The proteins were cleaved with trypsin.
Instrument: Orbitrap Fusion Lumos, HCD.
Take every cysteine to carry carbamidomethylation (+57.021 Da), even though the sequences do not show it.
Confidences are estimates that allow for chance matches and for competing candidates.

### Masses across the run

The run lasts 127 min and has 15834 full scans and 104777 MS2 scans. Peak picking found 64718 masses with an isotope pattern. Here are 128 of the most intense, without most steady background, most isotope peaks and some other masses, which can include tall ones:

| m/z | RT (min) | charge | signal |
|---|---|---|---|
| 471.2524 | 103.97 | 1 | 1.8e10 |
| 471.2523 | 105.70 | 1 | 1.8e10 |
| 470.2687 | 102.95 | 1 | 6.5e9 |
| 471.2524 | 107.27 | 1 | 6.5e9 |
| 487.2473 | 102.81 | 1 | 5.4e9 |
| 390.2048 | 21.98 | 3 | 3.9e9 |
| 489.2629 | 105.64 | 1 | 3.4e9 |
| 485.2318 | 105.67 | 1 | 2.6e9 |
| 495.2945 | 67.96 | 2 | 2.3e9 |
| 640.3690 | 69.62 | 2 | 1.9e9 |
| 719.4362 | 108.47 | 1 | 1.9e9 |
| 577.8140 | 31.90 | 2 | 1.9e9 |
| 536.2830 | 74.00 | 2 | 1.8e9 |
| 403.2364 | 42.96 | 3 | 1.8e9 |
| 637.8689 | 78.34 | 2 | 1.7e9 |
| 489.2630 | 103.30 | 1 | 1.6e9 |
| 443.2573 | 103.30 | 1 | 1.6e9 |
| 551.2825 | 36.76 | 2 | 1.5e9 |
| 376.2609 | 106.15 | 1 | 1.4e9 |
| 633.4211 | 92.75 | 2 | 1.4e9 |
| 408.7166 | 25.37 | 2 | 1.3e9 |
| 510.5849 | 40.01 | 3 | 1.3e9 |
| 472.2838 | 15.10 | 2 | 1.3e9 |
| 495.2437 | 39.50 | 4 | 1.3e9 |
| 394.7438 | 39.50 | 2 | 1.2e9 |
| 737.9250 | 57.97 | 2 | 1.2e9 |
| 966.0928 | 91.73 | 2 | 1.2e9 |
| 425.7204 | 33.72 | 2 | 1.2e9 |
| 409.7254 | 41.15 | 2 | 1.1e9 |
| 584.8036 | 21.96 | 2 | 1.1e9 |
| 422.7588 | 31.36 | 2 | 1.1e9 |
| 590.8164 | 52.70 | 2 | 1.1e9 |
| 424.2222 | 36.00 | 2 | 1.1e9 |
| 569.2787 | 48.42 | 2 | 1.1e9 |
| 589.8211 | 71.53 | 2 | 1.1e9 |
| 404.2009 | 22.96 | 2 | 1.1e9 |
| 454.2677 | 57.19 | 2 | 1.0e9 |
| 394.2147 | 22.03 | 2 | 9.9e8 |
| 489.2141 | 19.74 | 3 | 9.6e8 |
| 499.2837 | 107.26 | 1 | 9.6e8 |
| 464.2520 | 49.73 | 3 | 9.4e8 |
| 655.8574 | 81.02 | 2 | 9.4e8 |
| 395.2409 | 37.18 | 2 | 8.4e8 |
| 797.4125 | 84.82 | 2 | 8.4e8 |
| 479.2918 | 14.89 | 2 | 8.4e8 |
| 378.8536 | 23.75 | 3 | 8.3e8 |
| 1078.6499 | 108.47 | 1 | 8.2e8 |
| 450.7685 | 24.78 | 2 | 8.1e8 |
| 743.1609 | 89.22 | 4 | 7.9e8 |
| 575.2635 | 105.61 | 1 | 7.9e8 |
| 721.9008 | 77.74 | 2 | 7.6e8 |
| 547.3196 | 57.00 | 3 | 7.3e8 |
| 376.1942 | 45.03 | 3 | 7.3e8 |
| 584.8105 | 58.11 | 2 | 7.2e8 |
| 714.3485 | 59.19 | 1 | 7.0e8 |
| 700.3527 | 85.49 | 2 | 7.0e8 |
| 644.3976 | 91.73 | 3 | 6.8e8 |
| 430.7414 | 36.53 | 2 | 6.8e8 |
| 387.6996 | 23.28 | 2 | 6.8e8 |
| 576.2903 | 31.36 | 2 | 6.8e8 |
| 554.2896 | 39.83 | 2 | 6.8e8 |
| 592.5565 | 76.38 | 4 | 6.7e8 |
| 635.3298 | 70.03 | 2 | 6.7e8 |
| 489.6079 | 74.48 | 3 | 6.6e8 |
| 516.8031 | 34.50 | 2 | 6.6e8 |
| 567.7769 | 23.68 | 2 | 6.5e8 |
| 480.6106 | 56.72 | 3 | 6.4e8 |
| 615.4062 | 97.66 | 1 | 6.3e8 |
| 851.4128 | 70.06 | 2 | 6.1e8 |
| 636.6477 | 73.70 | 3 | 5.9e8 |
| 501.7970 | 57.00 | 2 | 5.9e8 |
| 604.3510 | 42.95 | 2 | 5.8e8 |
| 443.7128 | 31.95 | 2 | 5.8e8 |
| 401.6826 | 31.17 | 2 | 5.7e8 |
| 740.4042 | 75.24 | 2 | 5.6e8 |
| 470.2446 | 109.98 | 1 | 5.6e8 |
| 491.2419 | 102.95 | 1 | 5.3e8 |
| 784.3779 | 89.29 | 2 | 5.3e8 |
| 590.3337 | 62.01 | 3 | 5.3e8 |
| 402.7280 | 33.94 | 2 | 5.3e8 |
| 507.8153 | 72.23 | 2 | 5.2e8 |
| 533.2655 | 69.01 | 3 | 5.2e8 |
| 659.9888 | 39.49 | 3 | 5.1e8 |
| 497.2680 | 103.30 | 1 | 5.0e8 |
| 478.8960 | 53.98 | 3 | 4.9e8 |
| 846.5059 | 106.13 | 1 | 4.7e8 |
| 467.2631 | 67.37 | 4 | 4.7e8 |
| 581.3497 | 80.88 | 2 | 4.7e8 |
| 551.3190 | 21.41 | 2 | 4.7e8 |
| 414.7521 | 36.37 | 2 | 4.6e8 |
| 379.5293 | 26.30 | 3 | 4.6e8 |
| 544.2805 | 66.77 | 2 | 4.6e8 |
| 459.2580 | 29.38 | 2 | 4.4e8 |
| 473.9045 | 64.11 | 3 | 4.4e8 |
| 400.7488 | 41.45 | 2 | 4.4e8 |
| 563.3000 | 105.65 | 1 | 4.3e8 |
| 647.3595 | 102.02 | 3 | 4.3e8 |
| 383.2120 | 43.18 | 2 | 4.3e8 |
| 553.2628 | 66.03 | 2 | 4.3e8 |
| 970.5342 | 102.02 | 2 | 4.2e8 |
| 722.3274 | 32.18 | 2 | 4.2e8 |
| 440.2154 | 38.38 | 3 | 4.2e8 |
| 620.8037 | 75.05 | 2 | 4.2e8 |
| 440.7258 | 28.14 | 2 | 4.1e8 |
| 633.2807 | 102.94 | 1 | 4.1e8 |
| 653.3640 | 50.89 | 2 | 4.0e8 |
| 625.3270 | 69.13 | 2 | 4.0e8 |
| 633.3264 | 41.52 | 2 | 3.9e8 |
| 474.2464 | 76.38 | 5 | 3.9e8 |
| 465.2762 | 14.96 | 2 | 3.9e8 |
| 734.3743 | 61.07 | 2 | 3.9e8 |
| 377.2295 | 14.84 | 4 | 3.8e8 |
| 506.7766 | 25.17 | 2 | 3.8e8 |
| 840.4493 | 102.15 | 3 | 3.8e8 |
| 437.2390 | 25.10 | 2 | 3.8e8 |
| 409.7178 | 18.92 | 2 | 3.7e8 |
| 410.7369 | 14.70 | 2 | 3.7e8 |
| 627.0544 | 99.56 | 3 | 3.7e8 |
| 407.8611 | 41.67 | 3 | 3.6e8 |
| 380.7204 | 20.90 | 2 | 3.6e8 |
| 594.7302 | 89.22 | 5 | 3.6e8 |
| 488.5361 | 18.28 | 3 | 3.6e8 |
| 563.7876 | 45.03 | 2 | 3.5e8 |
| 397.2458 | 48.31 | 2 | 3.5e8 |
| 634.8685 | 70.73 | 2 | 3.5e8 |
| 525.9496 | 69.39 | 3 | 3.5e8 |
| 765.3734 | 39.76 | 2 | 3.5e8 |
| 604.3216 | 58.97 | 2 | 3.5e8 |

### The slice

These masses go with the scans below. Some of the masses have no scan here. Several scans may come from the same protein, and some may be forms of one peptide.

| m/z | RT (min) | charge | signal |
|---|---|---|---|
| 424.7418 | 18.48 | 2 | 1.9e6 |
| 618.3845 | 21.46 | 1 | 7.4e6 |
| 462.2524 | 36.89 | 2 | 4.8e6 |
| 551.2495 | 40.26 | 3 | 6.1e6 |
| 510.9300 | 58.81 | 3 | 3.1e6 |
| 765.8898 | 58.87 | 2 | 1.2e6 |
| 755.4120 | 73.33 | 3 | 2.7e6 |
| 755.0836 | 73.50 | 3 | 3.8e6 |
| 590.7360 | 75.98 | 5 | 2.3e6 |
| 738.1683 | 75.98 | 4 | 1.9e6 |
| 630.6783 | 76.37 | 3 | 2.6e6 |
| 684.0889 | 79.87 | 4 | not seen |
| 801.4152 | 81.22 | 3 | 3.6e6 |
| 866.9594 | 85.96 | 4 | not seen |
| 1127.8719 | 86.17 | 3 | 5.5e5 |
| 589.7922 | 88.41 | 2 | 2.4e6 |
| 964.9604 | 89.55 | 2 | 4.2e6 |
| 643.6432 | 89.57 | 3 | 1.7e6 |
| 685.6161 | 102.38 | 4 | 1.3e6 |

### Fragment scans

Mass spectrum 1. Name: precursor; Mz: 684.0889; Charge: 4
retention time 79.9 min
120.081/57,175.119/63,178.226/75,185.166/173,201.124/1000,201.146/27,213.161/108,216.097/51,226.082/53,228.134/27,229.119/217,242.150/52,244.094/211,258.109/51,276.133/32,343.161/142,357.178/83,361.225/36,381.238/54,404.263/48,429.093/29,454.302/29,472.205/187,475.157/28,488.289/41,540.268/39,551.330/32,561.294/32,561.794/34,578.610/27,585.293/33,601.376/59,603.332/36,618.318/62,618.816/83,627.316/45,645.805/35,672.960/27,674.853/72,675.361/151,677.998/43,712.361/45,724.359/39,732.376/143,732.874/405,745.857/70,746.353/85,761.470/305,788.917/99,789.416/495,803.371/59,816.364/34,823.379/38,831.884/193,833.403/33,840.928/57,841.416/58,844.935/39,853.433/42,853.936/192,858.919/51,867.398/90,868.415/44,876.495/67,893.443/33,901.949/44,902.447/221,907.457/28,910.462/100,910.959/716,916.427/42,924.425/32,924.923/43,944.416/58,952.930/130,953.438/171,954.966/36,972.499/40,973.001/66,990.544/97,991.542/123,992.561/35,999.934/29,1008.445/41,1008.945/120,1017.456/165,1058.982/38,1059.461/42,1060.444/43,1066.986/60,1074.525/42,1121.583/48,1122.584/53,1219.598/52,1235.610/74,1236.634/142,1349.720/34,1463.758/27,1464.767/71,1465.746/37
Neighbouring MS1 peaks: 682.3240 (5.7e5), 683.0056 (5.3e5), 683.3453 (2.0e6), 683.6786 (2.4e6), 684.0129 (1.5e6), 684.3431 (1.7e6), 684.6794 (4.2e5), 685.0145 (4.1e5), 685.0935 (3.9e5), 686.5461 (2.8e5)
Peaks accounted for: 1074.525 (y9), 645.805 (y11 2+), 745.857 (y13 2+), 803.371 (y14 2+), 831.884 (y15 2+), 867.398 (y16 2+), 578.610 (y16 3+), 924.425 (y17 2+), 952.930 (y18 2+), 1017.456 (y19 2+), 1066.986 (y20 2+), 213.161 (b2), 454.302 (b5), 601.376 (b6), 823.379 (y15-NH3 2+), 944.416 (y18-NH3 2+), 1008.445 (y19-H2O 2+), 1008.945 (y19-NH3 2+), 185.166 (a2), 120.081 (immonium F), 746.353 (y13 2+ isotope), 924.923 (y17 2+ isotope), 953.438 (y18 2+ isotope)
Assignment: LVLGAFVEGNAGDSLTDHGNHFFSTK
Certainty: 0.90

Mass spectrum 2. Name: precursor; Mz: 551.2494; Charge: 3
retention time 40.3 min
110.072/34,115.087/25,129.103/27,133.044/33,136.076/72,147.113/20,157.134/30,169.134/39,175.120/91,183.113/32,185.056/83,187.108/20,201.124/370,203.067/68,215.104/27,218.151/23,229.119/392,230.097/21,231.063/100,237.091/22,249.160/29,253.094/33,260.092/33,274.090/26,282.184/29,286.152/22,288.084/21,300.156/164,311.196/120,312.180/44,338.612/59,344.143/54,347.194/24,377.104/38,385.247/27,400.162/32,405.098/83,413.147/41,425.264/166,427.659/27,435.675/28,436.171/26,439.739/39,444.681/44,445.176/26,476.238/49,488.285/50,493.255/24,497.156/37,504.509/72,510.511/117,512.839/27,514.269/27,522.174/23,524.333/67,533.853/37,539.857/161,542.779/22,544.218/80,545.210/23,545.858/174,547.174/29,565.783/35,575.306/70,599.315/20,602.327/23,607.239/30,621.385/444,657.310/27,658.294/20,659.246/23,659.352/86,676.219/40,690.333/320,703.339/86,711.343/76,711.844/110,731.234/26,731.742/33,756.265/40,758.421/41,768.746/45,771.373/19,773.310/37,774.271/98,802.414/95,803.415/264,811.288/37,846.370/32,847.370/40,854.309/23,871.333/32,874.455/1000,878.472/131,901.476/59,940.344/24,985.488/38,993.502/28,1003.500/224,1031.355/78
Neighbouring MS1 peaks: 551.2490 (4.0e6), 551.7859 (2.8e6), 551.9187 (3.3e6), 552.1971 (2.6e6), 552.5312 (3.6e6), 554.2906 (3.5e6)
Peaks accounted for: 175.120 (y1), 312.180 (y2), 425.264 (y3), 524.333 (y4), 621.385 (y5), 311.196 (y5 2+), 878.472 (y7), 439.739 (y7 2+), 993.502 (y8), 565.783 (y9 2+), 711.343 (y12 2+), 231.063 (b2), 288.084 (b3), 659.246 (b6), 774.271 (b7), 871.333 (b8), 436.171 (b8 2+), 1031.355 (b9), 756.265 (b7-H2O), 203.067 (a2), 260.092 (a3), 400.162 (internal FHD), 110.072 (immonium H), 133.044 (immonium C(cam)), 711.844 (y12 2+ isotope)
Assignment: DDGSFHDPCPVIHR
Certainty: 0.75

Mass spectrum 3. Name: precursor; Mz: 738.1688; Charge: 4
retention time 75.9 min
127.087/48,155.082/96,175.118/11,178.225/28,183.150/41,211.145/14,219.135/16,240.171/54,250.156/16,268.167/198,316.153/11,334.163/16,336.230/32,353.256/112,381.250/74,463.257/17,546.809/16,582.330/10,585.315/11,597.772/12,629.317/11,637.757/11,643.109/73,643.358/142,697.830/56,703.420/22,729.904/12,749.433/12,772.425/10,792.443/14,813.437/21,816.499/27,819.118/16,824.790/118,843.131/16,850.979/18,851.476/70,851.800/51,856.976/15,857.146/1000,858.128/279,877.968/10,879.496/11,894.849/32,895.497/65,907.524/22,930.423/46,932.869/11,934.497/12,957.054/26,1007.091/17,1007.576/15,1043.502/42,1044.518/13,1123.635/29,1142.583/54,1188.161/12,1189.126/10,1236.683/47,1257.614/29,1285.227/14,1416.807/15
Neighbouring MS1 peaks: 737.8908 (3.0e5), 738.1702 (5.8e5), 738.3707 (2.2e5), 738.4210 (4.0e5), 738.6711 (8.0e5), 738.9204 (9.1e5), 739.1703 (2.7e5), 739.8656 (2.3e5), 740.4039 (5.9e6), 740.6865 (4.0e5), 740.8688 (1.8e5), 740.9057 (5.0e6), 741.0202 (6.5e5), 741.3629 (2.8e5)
Peaks accounted for: 175.118 (y1), 703.420 (y6), 816.499 (y7), 850.979 (y14 2+), 907.524 (y15 2+), 957.054 (y16 2+), 1123.635 (y19 2+), 749.433 (y19 3+), 1188.161 (y20 2+), 792.443 (y20 3+), 1236.683 (y21 2+), 824.790 (y21 3+), 1285.227 (y22 2+), 857.146 (y22 3+), 894.849 (y23 3+), 155.082 (b2), 268.167 (b3), 381.250 (b4), 250.156 (b3-H2O), 127.087 (a2), 240.171 (a3), 353.256 (a4), 183.150 (internal PI-CO), 211.145 (internal PI)
Assignment: GPILPPESFVVLHRPTQHQILTNLSR
Certainty: 0.90

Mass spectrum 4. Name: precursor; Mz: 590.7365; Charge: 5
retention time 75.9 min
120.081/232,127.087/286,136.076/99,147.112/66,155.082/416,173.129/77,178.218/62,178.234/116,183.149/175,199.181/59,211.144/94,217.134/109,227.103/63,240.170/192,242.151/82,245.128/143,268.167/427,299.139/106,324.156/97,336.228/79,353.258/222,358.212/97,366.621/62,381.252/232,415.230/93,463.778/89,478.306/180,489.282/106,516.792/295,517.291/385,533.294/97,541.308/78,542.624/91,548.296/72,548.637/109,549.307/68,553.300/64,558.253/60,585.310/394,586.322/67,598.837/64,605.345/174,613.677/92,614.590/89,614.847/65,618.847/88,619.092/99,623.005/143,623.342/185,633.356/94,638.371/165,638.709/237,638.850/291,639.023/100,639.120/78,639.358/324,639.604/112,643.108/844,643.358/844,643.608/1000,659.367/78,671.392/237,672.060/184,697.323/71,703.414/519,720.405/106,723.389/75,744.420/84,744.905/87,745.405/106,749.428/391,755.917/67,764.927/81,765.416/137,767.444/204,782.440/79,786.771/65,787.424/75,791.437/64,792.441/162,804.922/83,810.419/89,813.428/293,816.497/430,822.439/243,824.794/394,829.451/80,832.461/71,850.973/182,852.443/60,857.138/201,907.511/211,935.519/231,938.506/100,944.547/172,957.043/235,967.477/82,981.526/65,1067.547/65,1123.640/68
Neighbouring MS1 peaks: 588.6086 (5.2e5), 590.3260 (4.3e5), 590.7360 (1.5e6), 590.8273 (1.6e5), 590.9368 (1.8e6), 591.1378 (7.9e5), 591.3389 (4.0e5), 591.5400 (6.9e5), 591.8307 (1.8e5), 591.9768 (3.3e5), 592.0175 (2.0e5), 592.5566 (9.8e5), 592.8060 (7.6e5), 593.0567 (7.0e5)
The same neutral mass as scan 3, at another charge and at about the same time. Shared peaks include that scan's y14 2+, y15 2+, y16 2+, y19 2+, y19 3+, y20 3+, y21 3+ and y22 3+.
Peaks accounted for: 489.282 (y4), 703.414 (y6), 816.497 (y7), 944.547 (y8), 541.308 (y9 2+), 605.345 (y10 2+), 782.440 (y13 2+), 850.973 (y14 2+), 907.511 (y15 2+), 957.043 (y16 2+), 638.371 (y16 3+), 671.392 (y17 3+), 720.405 (y18 3+), 1123.640 (y19 2+), 749.428 (y19 3+), 792.441 (y20 3+), 824.794 (y21 3+), 857.138 (y22 3+), 155.082 (b2), 268.167 (b3), 381.252 (b4), 478.306 (b5), 791.437 (b8), 938.506 (b9), 245.128 (y2-NH3), 358.212 (y3-NH3), 463.778 (y8-H2O 2+), 127.087 (a2), 240.170 (a3), 353.258 (a4), 324.156 (internal PPE), 120.081 (immonium F), 638.709 (y16 3+ isotope)
Assignment: GPILPPESFVVLHRPTQHQILTNLSR
Certainty: 0.99

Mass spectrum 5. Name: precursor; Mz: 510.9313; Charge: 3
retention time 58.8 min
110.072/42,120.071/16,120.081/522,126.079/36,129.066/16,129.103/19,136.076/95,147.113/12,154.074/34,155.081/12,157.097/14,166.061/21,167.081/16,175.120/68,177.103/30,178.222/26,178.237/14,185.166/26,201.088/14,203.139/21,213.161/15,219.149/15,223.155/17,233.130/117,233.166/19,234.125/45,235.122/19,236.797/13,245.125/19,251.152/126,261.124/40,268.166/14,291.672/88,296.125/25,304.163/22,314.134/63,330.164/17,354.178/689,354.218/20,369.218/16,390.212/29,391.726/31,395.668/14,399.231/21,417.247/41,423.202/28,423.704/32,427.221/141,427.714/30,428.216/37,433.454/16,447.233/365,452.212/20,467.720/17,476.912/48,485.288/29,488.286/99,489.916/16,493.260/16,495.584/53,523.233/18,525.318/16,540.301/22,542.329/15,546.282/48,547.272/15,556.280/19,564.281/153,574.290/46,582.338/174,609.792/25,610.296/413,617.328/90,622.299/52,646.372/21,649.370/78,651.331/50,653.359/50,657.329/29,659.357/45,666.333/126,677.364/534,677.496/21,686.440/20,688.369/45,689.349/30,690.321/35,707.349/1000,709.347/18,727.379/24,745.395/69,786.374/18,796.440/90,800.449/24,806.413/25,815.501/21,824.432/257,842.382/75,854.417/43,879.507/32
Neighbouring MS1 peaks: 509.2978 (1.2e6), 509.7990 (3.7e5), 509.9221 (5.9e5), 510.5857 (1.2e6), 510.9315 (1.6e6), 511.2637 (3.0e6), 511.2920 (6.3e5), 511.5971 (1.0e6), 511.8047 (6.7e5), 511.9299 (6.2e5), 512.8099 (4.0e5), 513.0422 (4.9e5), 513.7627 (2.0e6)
Peaks accounted for: 175.120 (y1), 390.212 (y3), 447.233 (y4), 610.296 (y5), 707.349 (y6), 354.178 (y6 2+), 854.417 (y7), 427.714 (y7 2+), 709.347 (y12 2+), 251.152 (b2), 126.079 (b2 2+), 564.281 (b5), 677.364 (b6), 824.432 (b7), 245.125 (y2-NH3), 690.321 (y6-NH3), 659.357 (b6-H2O), 223.155 (a2), 649.370 (a6), 796.440 (a7), 233.130 (internal PY-CO), 235.122 (internal HP), 261.124 (internal PY), 296.125 (internal PSE-H2O), 314.134 (internal PSE), 427.221 (internal PSEL), 574.290 (internal PSELF), 110.072 (immonium H), 120.081 (immonium F), 136.076 (immonium Y)
Assignment: LHPSELFPYGQSR
Certainty: 0.99

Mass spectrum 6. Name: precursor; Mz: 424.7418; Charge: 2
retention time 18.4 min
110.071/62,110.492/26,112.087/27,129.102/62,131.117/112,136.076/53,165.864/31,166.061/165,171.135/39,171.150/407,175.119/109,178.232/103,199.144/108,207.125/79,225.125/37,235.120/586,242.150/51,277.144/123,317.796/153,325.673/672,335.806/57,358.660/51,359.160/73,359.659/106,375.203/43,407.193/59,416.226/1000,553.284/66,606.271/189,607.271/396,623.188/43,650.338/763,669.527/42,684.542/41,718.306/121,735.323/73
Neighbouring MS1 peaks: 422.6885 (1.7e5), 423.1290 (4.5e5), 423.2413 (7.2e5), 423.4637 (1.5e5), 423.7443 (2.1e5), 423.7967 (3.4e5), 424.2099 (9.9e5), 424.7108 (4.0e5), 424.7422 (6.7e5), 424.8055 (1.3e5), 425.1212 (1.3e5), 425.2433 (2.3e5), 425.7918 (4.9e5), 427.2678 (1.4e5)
Peaks accounted for: 175.119 (y1), 416.226 (y4), 553.284 (y5), 277.144 (y5 2+), 650.338 (y6), 325.673 (y6 2+), 375.203 (y7 2+), 199.144 (b2), 171.150 (a2), 207.125 (internal PH-CO), 235.120 (internal PH), 110.071 (immonium H), 112.087 (immonium R-NH3)
Assignment: VVPHPGSR
Certainty: 0.90

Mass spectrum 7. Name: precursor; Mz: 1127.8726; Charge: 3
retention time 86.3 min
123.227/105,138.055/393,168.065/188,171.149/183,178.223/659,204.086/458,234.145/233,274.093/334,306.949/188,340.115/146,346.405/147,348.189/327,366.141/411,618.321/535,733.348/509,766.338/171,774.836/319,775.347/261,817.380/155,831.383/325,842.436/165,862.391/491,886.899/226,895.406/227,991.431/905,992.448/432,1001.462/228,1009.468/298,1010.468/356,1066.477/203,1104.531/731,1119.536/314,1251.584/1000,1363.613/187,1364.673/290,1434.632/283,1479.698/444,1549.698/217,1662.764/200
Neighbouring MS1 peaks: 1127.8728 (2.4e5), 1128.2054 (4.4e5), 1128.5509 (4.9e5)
Peaks accounted for: 234.145 (y2), 348.189 (y3), 618.321 (y6), 733.348 (y7), 862.391 (y8), 991.431 (y9), 1251.584 (y11), 1364.673 (y12), 1479.698 (y13), 1434.632 (b13), 774.836 (b14 2+), 831.383 (b15 2+), 895.406 (b16 2+), 1009.468 (b18 2+), 886.899 (b16-NH3 2+), 171.149 (a2)
Assignment: VVTNYFSAHDNDANLQLDIFLEEDGNVNSK
Certainty: 0.99

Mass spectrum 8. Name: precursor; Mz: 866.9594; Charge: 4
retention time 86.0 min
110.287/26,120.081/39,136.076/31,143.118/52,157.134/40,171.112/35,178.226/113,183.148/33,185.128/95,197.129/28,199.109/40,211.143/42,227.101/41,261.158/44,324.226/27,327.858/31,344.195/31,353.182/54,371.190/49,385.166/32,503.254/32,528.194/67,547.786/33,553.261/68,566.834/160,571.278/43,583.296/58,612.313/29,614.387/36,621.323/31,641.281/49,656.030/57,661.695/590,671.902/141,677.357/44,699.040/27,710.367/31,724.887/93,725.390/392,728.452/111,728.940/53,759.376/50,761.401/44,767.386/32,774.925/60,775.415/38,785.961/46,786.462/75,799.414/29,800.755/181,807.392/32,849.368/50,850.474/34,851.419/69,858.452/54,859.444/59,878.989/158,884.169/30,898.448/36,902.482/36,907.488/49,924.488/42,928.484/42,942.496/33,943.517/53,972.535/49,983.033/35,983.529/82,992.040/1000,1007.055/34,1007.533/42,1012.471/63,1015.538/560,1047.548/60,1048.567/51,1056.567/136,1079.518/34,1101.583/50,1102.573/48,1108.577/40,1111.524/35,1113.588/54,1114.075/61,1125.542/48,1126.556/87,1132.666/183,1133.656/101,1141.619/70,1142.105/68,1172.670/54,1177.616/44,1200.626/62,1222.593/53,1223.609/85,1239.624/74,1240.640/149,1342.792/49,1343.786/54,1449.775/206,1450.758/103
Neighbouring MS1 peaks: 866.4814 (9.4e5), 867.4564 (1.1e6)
Peaks accounted for: 614.387 (y6), 1132.666 (y11), 566.834 (y11 2+), 1342.792 (y13), 671.902 (y13 2+), 728.452 (y14 2+), 785.961 (y15 2+), 850.474 (y16 2+), 878.989 (y17 2+), 943.517 (y18 2+), 992.040 (y19 2+), 661.695 (y19 3+), 1056.567 (y20 2+), 1141.619 (y22 2+), 761.401 (y22 3+), 924.488 (b8), 1240.640 (b12), 983.033 (y19-H2O 2+), 983.529 (y19-NH3 2+), 1047.548 (y20-H2O 2+), 197.129 (b2-H2O), 344.195 (b3-H2O), 1222.593 (b12-H2O), 1223.609 (b12-NH3), 143.118 (internal GL-CO), 171.112 (internal GL), 183.148 (internal LP-CO), 199.109 (internal EP-CO), 211.143 (internal LP), 227.101 (internal EP), 528.194 (internal PEGED), 641.281 (internal PEGEDL), 120.081 (immonium F), 786.462 (y15 2+ isotope), 1343.786 (y13 isotope)
Assignment: LTFFNSTLSTAGLEPEGEDLPIPGAHRPGVITK
Certainty: 0.90

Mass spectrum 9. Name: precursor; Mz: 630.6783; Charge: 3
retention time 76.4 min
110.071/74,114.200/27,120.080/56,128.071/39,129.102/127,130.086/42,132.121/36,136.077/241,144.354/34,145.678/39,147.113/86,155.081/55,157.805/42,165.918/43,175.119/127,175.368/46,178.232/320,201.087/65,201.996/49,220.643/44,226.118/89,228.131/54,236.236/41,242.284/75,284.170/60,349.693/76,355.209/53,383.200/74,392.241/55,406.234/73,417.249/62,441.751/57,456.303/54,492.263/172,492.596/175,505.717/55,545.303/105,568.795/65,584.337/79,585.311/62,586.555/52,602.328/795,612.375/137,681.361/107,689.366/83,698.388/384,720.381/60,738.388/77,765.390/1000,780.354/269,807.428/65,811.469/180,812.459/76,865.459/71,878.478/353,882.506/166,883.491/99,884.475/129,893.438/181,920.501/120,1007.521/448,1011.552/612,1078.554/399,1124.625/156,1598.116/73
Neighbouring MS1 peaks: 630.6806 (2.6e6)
Peaks accounted for: 175.119 (y1), 417.249 (y3), 545.303 (y4), 602.328 (y5), 765.390 (y6), 383.200 (y6 2+), 878.478 (y7), 1007.521 (y8), 1078.554 (y9), 584.337 (b5), 698.388 (b6), 349.693 (b6 2+), 811.469 (b7), 406.234 (b7 2+), 882.506 (b8), 441.751 (b8 2+), 1011.552 (b9), 1124.625 (b10), 807.428 (y14-H2O 2+), 681.361 (b6-NH3), 201.087 (internal AE), 136.077 (immonium Y)
Assignment: KELVNNLAEIYGQIER selected as M+1
Certainty: 0.99

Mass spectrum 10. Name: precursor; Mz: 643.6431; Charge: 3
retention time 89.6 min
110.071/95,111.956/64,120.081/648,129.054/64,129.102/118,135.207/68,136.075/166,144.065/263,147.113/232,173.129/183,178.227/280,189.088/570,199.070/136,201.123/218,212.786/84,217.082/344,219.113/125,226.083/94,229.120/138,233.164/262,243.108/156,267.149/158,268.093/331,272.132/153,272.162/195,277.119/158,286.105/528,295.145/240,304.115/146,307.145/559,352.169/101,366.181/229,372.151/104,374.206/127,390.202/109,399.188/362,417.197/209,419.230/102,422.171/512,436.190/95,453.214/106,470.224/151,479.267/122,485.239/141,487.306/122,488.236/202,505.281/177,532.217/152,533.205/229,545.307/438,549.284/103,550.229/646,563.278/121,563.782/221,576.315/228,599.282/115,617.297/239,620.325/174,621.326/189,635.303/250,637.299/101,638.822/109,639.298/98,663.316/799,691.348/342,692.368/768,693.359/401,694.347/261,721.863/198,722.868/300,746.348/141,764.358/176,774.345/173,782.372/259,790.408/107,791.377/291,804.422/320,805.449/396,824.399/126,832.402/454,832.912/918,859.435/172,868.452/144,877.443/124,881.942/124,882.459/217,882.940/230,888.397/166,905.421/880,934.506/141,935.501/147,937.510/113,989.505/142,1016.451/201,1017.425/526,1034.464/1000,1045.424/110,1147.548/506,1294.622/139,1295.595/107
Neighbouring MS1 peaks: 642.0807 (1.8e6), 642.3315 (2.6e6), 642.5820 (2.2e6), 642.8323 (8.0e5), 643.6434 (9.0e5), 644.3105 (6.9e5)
Peaks accounted for: 147.113 (y1), 307.145 (y2), 422.171 (y3), 550.229 (y4), 663.316 (y5), 791.377 (y6), 905.421 (y7), 453.214 (y7 2+), 1034.464 (y8), 1147.548 (y9), 1294.622 (y10), 217.082 (b2), 304.115 (b3), 417.197 (b4), 488.236 (b5), 635.303 (b6), 782.372 (b7), 129.102 (y1-H2O), 532.217 (y4-H2O), 533.205 (y4-NH3), 774.345 (y6-NH3), 888.397 (y7-NH3), 1016.451 (y8-H2O), 1017.425 (y8-NH3), 639.298 (y10-NH3 2+), 199.070 (b2-H2O), 286.105 (b3-H2O), 399.188 (b4-H2O), 470.224 (b5-H2O), 617.297 (b6-H2O), 764.358 (b7-H2O), 877.443 (b8-H2O), 189.088 (a2), 173.129 (internal SL-CO), 201.123 (internal SL), 219.113 (internal AF), 243.108 (internal NQ), 267.149 (internal FF-CO), 272.162 (internal SLA), 295.145 (internal FF), 366.181 (internal AFF), 372.151 (internal ENQ), 390.202 (internal FIE), 419.230 (internal SLAF), 479.267 (internal LAFF), 485.239 (internal IENQ), 120.081 (immonium F)
Assignment: DTSLAFFIENQLQDCK
Certainty: 0.99

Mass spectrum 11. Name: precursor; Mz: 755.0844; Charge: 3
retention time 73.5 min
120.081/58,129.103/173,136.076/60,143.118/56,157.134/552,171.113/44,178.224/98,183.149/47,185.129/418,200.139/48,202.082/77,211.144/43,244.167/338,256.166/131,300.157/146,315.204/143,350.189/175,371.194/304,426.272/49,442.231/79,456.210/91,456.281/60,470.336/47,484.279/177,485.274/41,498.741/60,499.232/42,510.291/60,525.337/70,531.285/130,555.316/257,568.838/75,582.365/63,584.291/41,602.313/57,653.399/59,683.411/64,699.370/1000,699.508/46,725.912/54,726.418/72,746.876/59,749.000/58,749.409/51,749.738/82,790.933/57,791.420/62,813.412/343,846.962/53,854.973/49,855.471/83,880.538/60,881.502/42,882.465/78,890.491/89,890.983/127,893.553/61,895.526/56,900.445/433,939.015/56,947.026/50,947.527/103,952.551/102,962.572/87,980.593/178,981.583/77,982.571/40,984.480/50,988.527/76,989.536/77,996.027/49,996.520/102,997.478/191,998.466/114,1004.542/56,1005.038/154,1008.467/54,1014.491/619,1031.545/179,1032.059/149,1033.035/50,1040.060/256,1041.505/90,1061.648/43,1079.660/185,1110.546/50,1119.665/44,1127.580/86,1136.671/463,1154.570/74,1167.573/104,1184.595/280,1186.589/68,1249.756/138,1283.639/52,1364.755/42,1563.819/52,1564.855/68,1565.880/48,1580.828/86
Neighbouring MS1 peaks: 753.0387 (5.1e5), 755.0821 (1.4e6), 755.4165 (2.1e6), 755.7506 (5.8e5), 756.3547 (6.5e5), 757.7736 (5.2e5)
Peaks accounted for: 244.167 (y2), 315.204 (y3), 531.285 (y5), 602.313 (y6), 699.370 (y7), 350.189 (y7 2+), 813.412 (y8), 900.445 (y9), 1014.491 (y10), 1127.580 (y11), 1184.595 (y12), 1580.828 (y16), 854.973 (y17 2+), 890.491 (y18 2+), 947.026 (y19 2+), 1004.542 (y20 2+), 1040.060 (y21 2+), 185.129 (b2), 256.166 (b3), 371.194 (b4), 484.279 (b5), 555.316 (b6), 683.411 (b7), 893.553 (b9), 980.593 (b10), 1079.660 (b11), 1136.671 (b12), 568.838 (b12 2+), 1249.756 (b13), 725.912 (b15 2+), 1564.855 (b16), 129.103 (y1-H2O), 498.741 (y10-H2O 2+), 499.232 (y10-NH3 2+), 1110.546 (y11-NH3), 1167.573 (y12-NH3), 584.291 (y12-NH3 2+), 1563.819 (y16-NH3), 996.027 (y20-NH3 2+), 1031.545 (y21-NH3 2+), 962.572 (b10-H2O), 1061.648 (b11-H2O), 157.134 (a2), 456.281 (a5), 749.409 (precursor-NH3 3+), 143.118 (internal GL-CO), 171.113 (internal GL), 183.149 (internal PL-CO), 200.139 (internal AK), 202.082 (internal NS), 211.144 (internal PL), 300.157 (internal LAD), 426.272 (internal KPLS), 456.210 (internal PASEA), 726.418 (b15 2+ isotope), 749.738 (precursor-NH3 3+ isotope), 855.471 (y17 2+ isotope), 947.527 (y19 2+ isotope)
Assignment: ALADLAKPLSVGLNSNPASEAPK
Certainty: 0.99

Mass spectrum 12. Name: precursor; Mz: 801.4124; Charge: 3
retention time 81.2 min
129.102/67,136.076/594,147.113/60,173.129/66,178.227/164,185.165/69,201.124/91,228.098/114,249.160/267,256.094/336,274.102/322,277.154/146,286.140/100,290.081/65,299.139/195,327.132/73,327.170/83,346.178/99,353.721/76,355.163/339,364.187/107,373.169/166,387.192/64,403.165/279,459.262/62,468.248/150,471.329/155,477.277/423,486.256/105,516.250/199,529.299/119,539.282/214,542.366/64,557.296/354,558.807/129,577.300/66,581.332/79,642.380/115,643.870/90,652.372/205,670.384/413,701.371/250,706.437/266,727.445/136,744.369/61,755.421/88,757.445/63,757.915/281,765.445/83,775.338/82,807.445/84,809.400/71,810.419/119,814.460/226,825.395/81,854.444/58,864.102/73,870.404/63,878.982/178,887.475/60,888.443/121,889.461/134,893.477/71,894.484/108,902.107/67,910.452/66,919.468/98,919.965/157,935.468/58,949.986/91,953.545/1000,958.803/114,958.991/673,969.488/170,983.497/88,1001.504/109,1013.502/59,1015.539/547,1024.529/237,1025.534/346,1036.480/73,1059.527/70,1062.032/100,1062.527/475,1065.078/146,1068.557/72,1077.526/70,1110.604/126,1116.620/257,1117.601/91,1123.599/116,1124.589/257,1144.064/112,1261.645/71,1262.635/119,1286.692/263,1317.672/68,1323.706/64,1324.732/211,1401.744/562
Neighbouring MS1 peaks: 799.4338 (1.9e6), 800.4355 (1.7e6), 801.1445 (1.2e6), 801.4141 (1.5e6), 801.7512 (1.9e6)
Peaks accounted for: 147.113 (y1), 471.329 (y4), 542.366 (y5), 727.445 (y7), 953.545 (y9), 477.277 (y9 2+), 1116.620 (y10), 558.807 (y10 2+), 1286.692 (y12), 643.870 (y12 2+), 1401.744 (y13), 701.371 (y13 2+), 757.915 (y14 2+), 814.460 (y15 2+), 878.982 (y16 2+), 958.991 (y17 2+), 1015.539 (y18 2+), 1065.078 (y19 2+), 274.102 (b3), 373.169 (b4), 486.256 (b5), 775.338 (b7), 1001.504 (b9), 129.102 (y1-H2O), 949.986 (y17-H2O 2+), 256.094 (b3-H2O), 355.163 (b4-H2O), 468.248 (b5-H2O), 870.404 (b8-H2O), 983.497 (b9-H2O), 173.129 (internal TV-CO), 201.124 (internal TV), 249.160 (internal LY-CO), 277.154 (internal LY), 286.140 (internal IN[Deamidated]G), 290.081 (internal CE), 403.165 (internal LCE), 516.250 (internal LCEL), 136.076 (immonium Y)
Assignment: DGTVLCELIN[Deamidated]GLYPEGQAPVKK
Certainty: 0.90

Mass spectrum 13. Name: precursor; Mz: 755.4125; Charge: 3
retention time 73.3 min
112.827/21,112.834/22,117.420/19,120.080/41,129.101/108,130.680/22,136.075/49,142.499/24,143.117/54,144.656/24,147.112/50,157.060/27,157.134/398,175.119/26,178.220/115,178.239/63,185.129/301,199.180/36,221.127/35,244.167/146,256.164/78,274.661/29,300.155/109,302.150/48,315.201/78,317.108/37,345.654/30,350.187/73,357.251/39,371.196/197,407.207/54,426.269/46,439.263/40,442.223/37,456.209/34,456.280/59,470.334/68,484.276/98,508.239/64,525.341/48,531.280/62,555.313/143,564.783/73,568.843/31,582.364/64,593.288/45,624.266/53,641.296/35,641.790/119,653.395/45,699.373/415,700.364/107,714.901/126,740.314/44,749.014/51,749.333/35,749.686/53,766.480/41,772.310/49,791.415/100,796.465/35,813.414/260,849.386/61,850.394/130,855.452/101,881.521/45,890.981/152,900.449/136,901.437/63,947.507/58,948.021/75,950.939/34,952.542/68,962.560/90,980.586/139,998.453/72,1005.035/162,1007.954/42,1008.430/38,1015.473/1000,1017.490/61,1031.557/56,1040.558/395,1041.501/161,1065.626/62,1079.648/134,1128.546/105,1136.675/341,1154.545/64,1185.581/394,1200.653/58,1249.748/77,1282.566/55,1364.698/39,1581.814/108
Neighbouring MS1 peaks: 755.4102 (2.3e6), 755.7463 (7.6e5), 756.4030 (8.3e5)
Compared with scan 11, the neutral mass is about 0.98 Da heavier. Recurring here: that scan's b13, y2, y3, y5, y7, y7 2+, y8 and y9. Shifted by that mass, divided by the ion's charge: that scan's y10 to 1015.473, y11 to 1128.546, y12 to 1185.581, y16 to 1581.814, y17 2+ to 855.452.
Peaks accounted for: 147.112 (y1), 244.167 (y2), 315.201 (y3), 531.280 (y5), 699.373 (y7), 350.187 (y7 2+), 813.414 (y8), 407.207 (y8 2+), 900.449 (y9), 1015.473 (y10), 508.239 (y10 2+), 1128.546 (y11), 564.783 (y11 2+), 1185.581 (y12), 593.288 (y12 2+), 1581.814 (y16), 791.415 (y16 2+), 855.452 (y17 2+), 890.981 (y18 2+), 947.507 (y19 2+), 1005.035 (y20 2+), 1040.558 (y21 2+), 185.129 (b2), 256.164 (b3), 371.196 (b4), 484.276 (b5), 555.313 (b6), 980.586 (b10), 1079.648 (b11), 1136.675 (b12), 568.843 (b12 2+), 1249.748 (b13), 998.453 (y10-NH3), 1031.557 (y21-H2O 2+), 962.560 (b10-H2O), 157.134 (a2), 456.280 (a5), 300.155 (internal LAD), 317.108 (internal N[Deamidated]SN), 456.209 (internal PASEA)
Assignment: ALADLAKPLSVGLN[Deamidated]SNPASEAPK
Certainty: 0.98

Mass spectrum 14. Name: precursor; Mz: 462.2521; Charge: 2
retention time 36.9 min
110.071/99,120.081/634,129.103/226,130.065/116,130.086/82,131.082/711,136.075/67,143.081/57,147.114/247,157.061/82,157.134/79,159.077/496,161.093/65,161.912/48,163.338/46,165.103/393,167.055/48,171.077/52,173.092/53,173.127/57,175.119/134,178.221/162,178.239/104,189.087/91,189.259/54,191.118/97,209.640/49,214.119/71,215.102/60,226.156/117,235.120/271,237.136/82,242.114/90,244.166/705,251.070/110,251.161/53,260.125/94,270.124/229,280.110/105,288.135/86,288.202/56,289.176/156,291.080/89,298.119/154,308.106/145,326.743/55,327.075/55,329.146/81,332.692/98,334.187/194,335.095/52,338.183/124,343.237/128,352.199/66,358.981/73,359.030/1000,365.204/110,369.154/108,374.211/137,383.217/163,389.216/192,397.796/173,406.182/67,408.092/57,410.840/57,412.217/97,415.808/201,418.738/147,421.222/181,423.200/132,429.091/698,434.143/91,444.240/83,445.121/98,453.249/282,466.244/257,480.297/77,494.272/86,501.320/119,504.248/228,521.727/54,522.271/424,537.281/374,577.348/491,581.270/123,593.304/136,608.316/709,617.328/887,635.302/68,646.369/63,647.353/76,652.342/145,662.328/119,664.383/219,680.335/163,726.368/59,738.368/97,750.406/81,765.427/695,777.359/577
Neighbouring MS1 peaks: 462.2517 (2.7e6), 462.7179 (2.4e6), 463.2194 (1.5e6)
Peaks accounted for: 147.114 (y1), 244.166 (y2), 343.237 (y3), 480.297 (y4), 577.348 (y5), 289.176 (y5 2+), 664.383 (y6), 332.692 (y6 2+), 765.427 (y7), 383.217 (y7 2+), 418.738 (y8 2+), 159.077 (b2), 260.125 (b3), 581.270 (b6), 680.335 (b7), 129.103 (y1-H2O), 130.086 (y1-NH3), 226.156 (y2-H2O), 646.369 (y6-H2O), 647.353 (y6-NH3), 374.211 (y7-H2O 2+), 242.114 (b3-H2O), 329.146 (b4-H2O), 662.328 (b7-H2O), 131.082 (a2), 652.342 (a7), 453.249 (precursor-H2O 2+), 334.187 (internal PHV), 421.222 (internal SPHV), 423.200 (internal TSPH), 110.071 (immonium H)
Assignment: SATSPHVPK
Certainty: 0.99

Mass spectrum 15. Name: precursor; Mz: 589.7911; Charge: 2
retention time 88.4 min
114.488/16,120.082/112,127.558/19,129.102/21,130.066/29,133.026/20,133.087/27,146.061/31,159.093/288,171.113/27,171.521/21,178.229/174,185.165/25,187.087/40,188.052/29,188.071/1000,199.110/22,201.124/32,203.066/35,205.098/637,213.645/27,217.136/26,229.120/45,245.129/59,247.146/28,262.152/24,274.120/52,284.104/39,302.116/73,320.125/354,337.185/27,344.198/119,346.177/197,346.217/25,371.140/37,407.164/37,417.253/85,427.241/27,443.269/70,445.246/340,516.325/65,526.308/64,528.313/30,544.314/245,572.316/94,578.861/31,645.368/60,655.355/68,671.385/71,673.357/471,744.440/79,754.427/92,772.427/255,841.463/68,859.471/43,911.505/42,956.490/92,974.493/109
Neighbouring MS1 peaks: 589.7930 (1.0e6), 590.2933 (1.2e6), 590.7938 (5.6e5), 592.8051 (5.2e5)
Peaks accounted for: 205.098 (y1), 320.125 (y2), 199.110 (b2), 346.177 (b3), 445.246 (b4), 544.314 (b5), 673.357 (b6), 772.427 (b7), 974.493 (b9), 187.087 (y1-H2O), 302.116 (y2-H2O), 526.308 (b5-H2O), 171.113 (a2), 417.253 (a4), 201.124 (internal VE-CO), 203.066 (internal SD), 217.136 (internal PF-CO), 229.120 (internal VE), 245.129 (internal PF), 247.146 (internal FV), 344.198 (internal PFV), 443.269 (internal PFVV), 120.082 (immonium F), 159.093 (immonium W)
Assignment: TPFVVEVSDW
Certainty: 0.99

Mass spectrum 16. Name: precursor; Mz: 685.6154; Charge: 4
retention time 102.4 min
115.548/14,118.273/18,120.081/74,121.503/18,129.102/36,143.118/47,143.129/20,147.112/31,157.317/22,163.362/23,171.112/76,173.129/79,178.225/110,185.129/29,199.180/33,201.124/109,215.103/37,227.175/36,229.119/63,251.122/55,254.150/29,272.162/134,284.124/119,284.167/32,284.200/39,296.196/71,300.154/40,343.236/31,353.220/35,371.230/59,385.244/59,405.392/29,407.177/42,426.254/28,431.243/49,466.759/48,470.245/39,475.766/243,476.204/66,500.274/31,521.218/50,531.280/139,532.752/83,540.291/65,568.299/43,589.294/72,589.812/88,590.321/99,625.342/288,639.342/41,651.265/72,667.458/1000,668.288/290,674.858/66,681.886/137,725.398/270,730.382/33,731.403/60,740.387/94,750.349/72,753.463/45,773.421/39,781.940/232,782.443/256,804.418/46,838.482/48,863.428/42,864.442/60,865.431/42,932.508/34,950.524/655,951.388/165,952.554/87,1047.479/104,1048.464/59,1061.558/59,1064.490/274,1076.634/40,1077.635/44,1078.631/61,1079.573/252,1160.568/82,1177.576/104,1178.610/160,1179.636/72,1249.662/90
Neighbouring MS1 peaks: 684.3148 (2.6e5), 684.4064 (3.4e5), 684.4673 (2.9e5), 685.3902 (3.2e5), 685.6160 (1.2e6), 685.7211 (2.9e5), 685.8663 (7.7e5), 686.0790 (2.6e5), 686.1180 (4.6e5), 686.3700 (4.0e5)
Peaks accounted for: 147.112 (y1), 284.167 (y2), 431.243 (y3), 568.299 (y4), 639.342 (y5), 740.387 (y6), 950.524 (y8), 475.766 (y8 2+), 1079.573 (y9), 540.291 (y9 2+), 1178.610 (y10), 589.812 (y10 2+), 1249.662 (y11), 625.342 (y11 2+), 681.886 (y12 2+), 725.398 (y13 2+), 781.940 (y14 2+), 838.482 (y15 2+), 952.554 (y17 2+), 407.177 (b3), 521.218 (b4), 668.288 (b5), 951.388 (b8), 1064.490 (b9), 1177.576 (b10), 129.102 (y1-H2O), 932.508 (y8-H2O), 466.759 (y8-H2O 2+), 1061.558 (y9-H2O), 531.280 (y9-H2O 2+), 773.421 (y14-NH3 2+), 651.265 (b5-NH3), 1047.479 (b9-NH3), 251.122 (a2), 143.118 (internal AV-CO), 171.112 (internal AV), 173.129 (internal LS-CO), 185.129 (internal LA), 199.180 (internal LL-CO), 201.124 (internal LS), 227.175 (internal LL), 229.119 (internal DL), 254.150 (internal SLA-H2O), 272.162 (internal SLA), 284.124 (internal PAD), 284.200 (internal LAV), 300.154 (internal ADL), 371.230 (internal SLAV), 385.244 (internal LSLA), 120.081 (immonium F), 782.443 (y14 2+ isotope)
Assignment: MFQNFPADLLLSLAVEPLTAHFHK
Certainty: 0.99

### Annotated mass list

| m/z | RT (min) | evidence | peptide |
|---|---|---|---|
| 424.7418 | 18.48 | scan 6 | VVPHPGSR |
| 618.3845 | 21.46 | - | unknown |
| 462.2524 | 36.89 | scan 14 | SATSPHVPK |
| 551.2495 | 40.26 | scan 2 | DDGSFHDPCPVIHR (uncertain) |
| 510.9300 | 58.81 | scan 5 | LHPSELFPYGQSR |
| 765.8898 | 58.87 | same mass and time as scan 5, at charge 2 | LHPSELFPYGQSR |
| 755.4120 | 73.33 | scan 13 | ALADLAKPLSVGLN[Deamidated]SNPASEAPK |
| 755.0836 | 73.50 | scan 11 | ALADLAKPLSVGLNSNPASEAPK |
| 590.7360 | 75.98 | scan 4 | GPILPPESFVVLHRPTQHQILTNLSR |
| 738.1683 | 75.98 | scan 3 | GPILPPESFVVLHRPTQHQILTNLSR |
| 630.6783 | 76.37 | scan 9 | KELVNNLAEIYGQIER selected as M+1 |
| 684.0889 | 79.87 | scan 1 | LVLGAFVEGNAGDSLTDHGNHFFSTK |
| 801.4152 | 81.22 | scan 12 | DGTVLCELIN[Deamidated]GLYPEGQAPVKK |
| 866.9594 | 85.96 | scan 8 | LTFFNSTLSTAGLEPEGEDLPIPGAHRPGVITK |
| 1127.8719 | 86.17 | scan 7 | VVTNYFSAHDNDANLQLDIFLEEDGNVNSK |
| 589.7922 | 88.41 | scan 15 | TPFVVEVSDW |
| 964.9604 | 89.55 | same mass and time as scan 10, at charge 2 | DTSLAFFIENQLQDCK |
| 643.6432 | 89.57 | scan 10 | DTSLAFFIENQLQDCK |
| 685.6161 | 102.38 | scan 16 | MFQNFPADLLLSLAVEPLTAHFHK |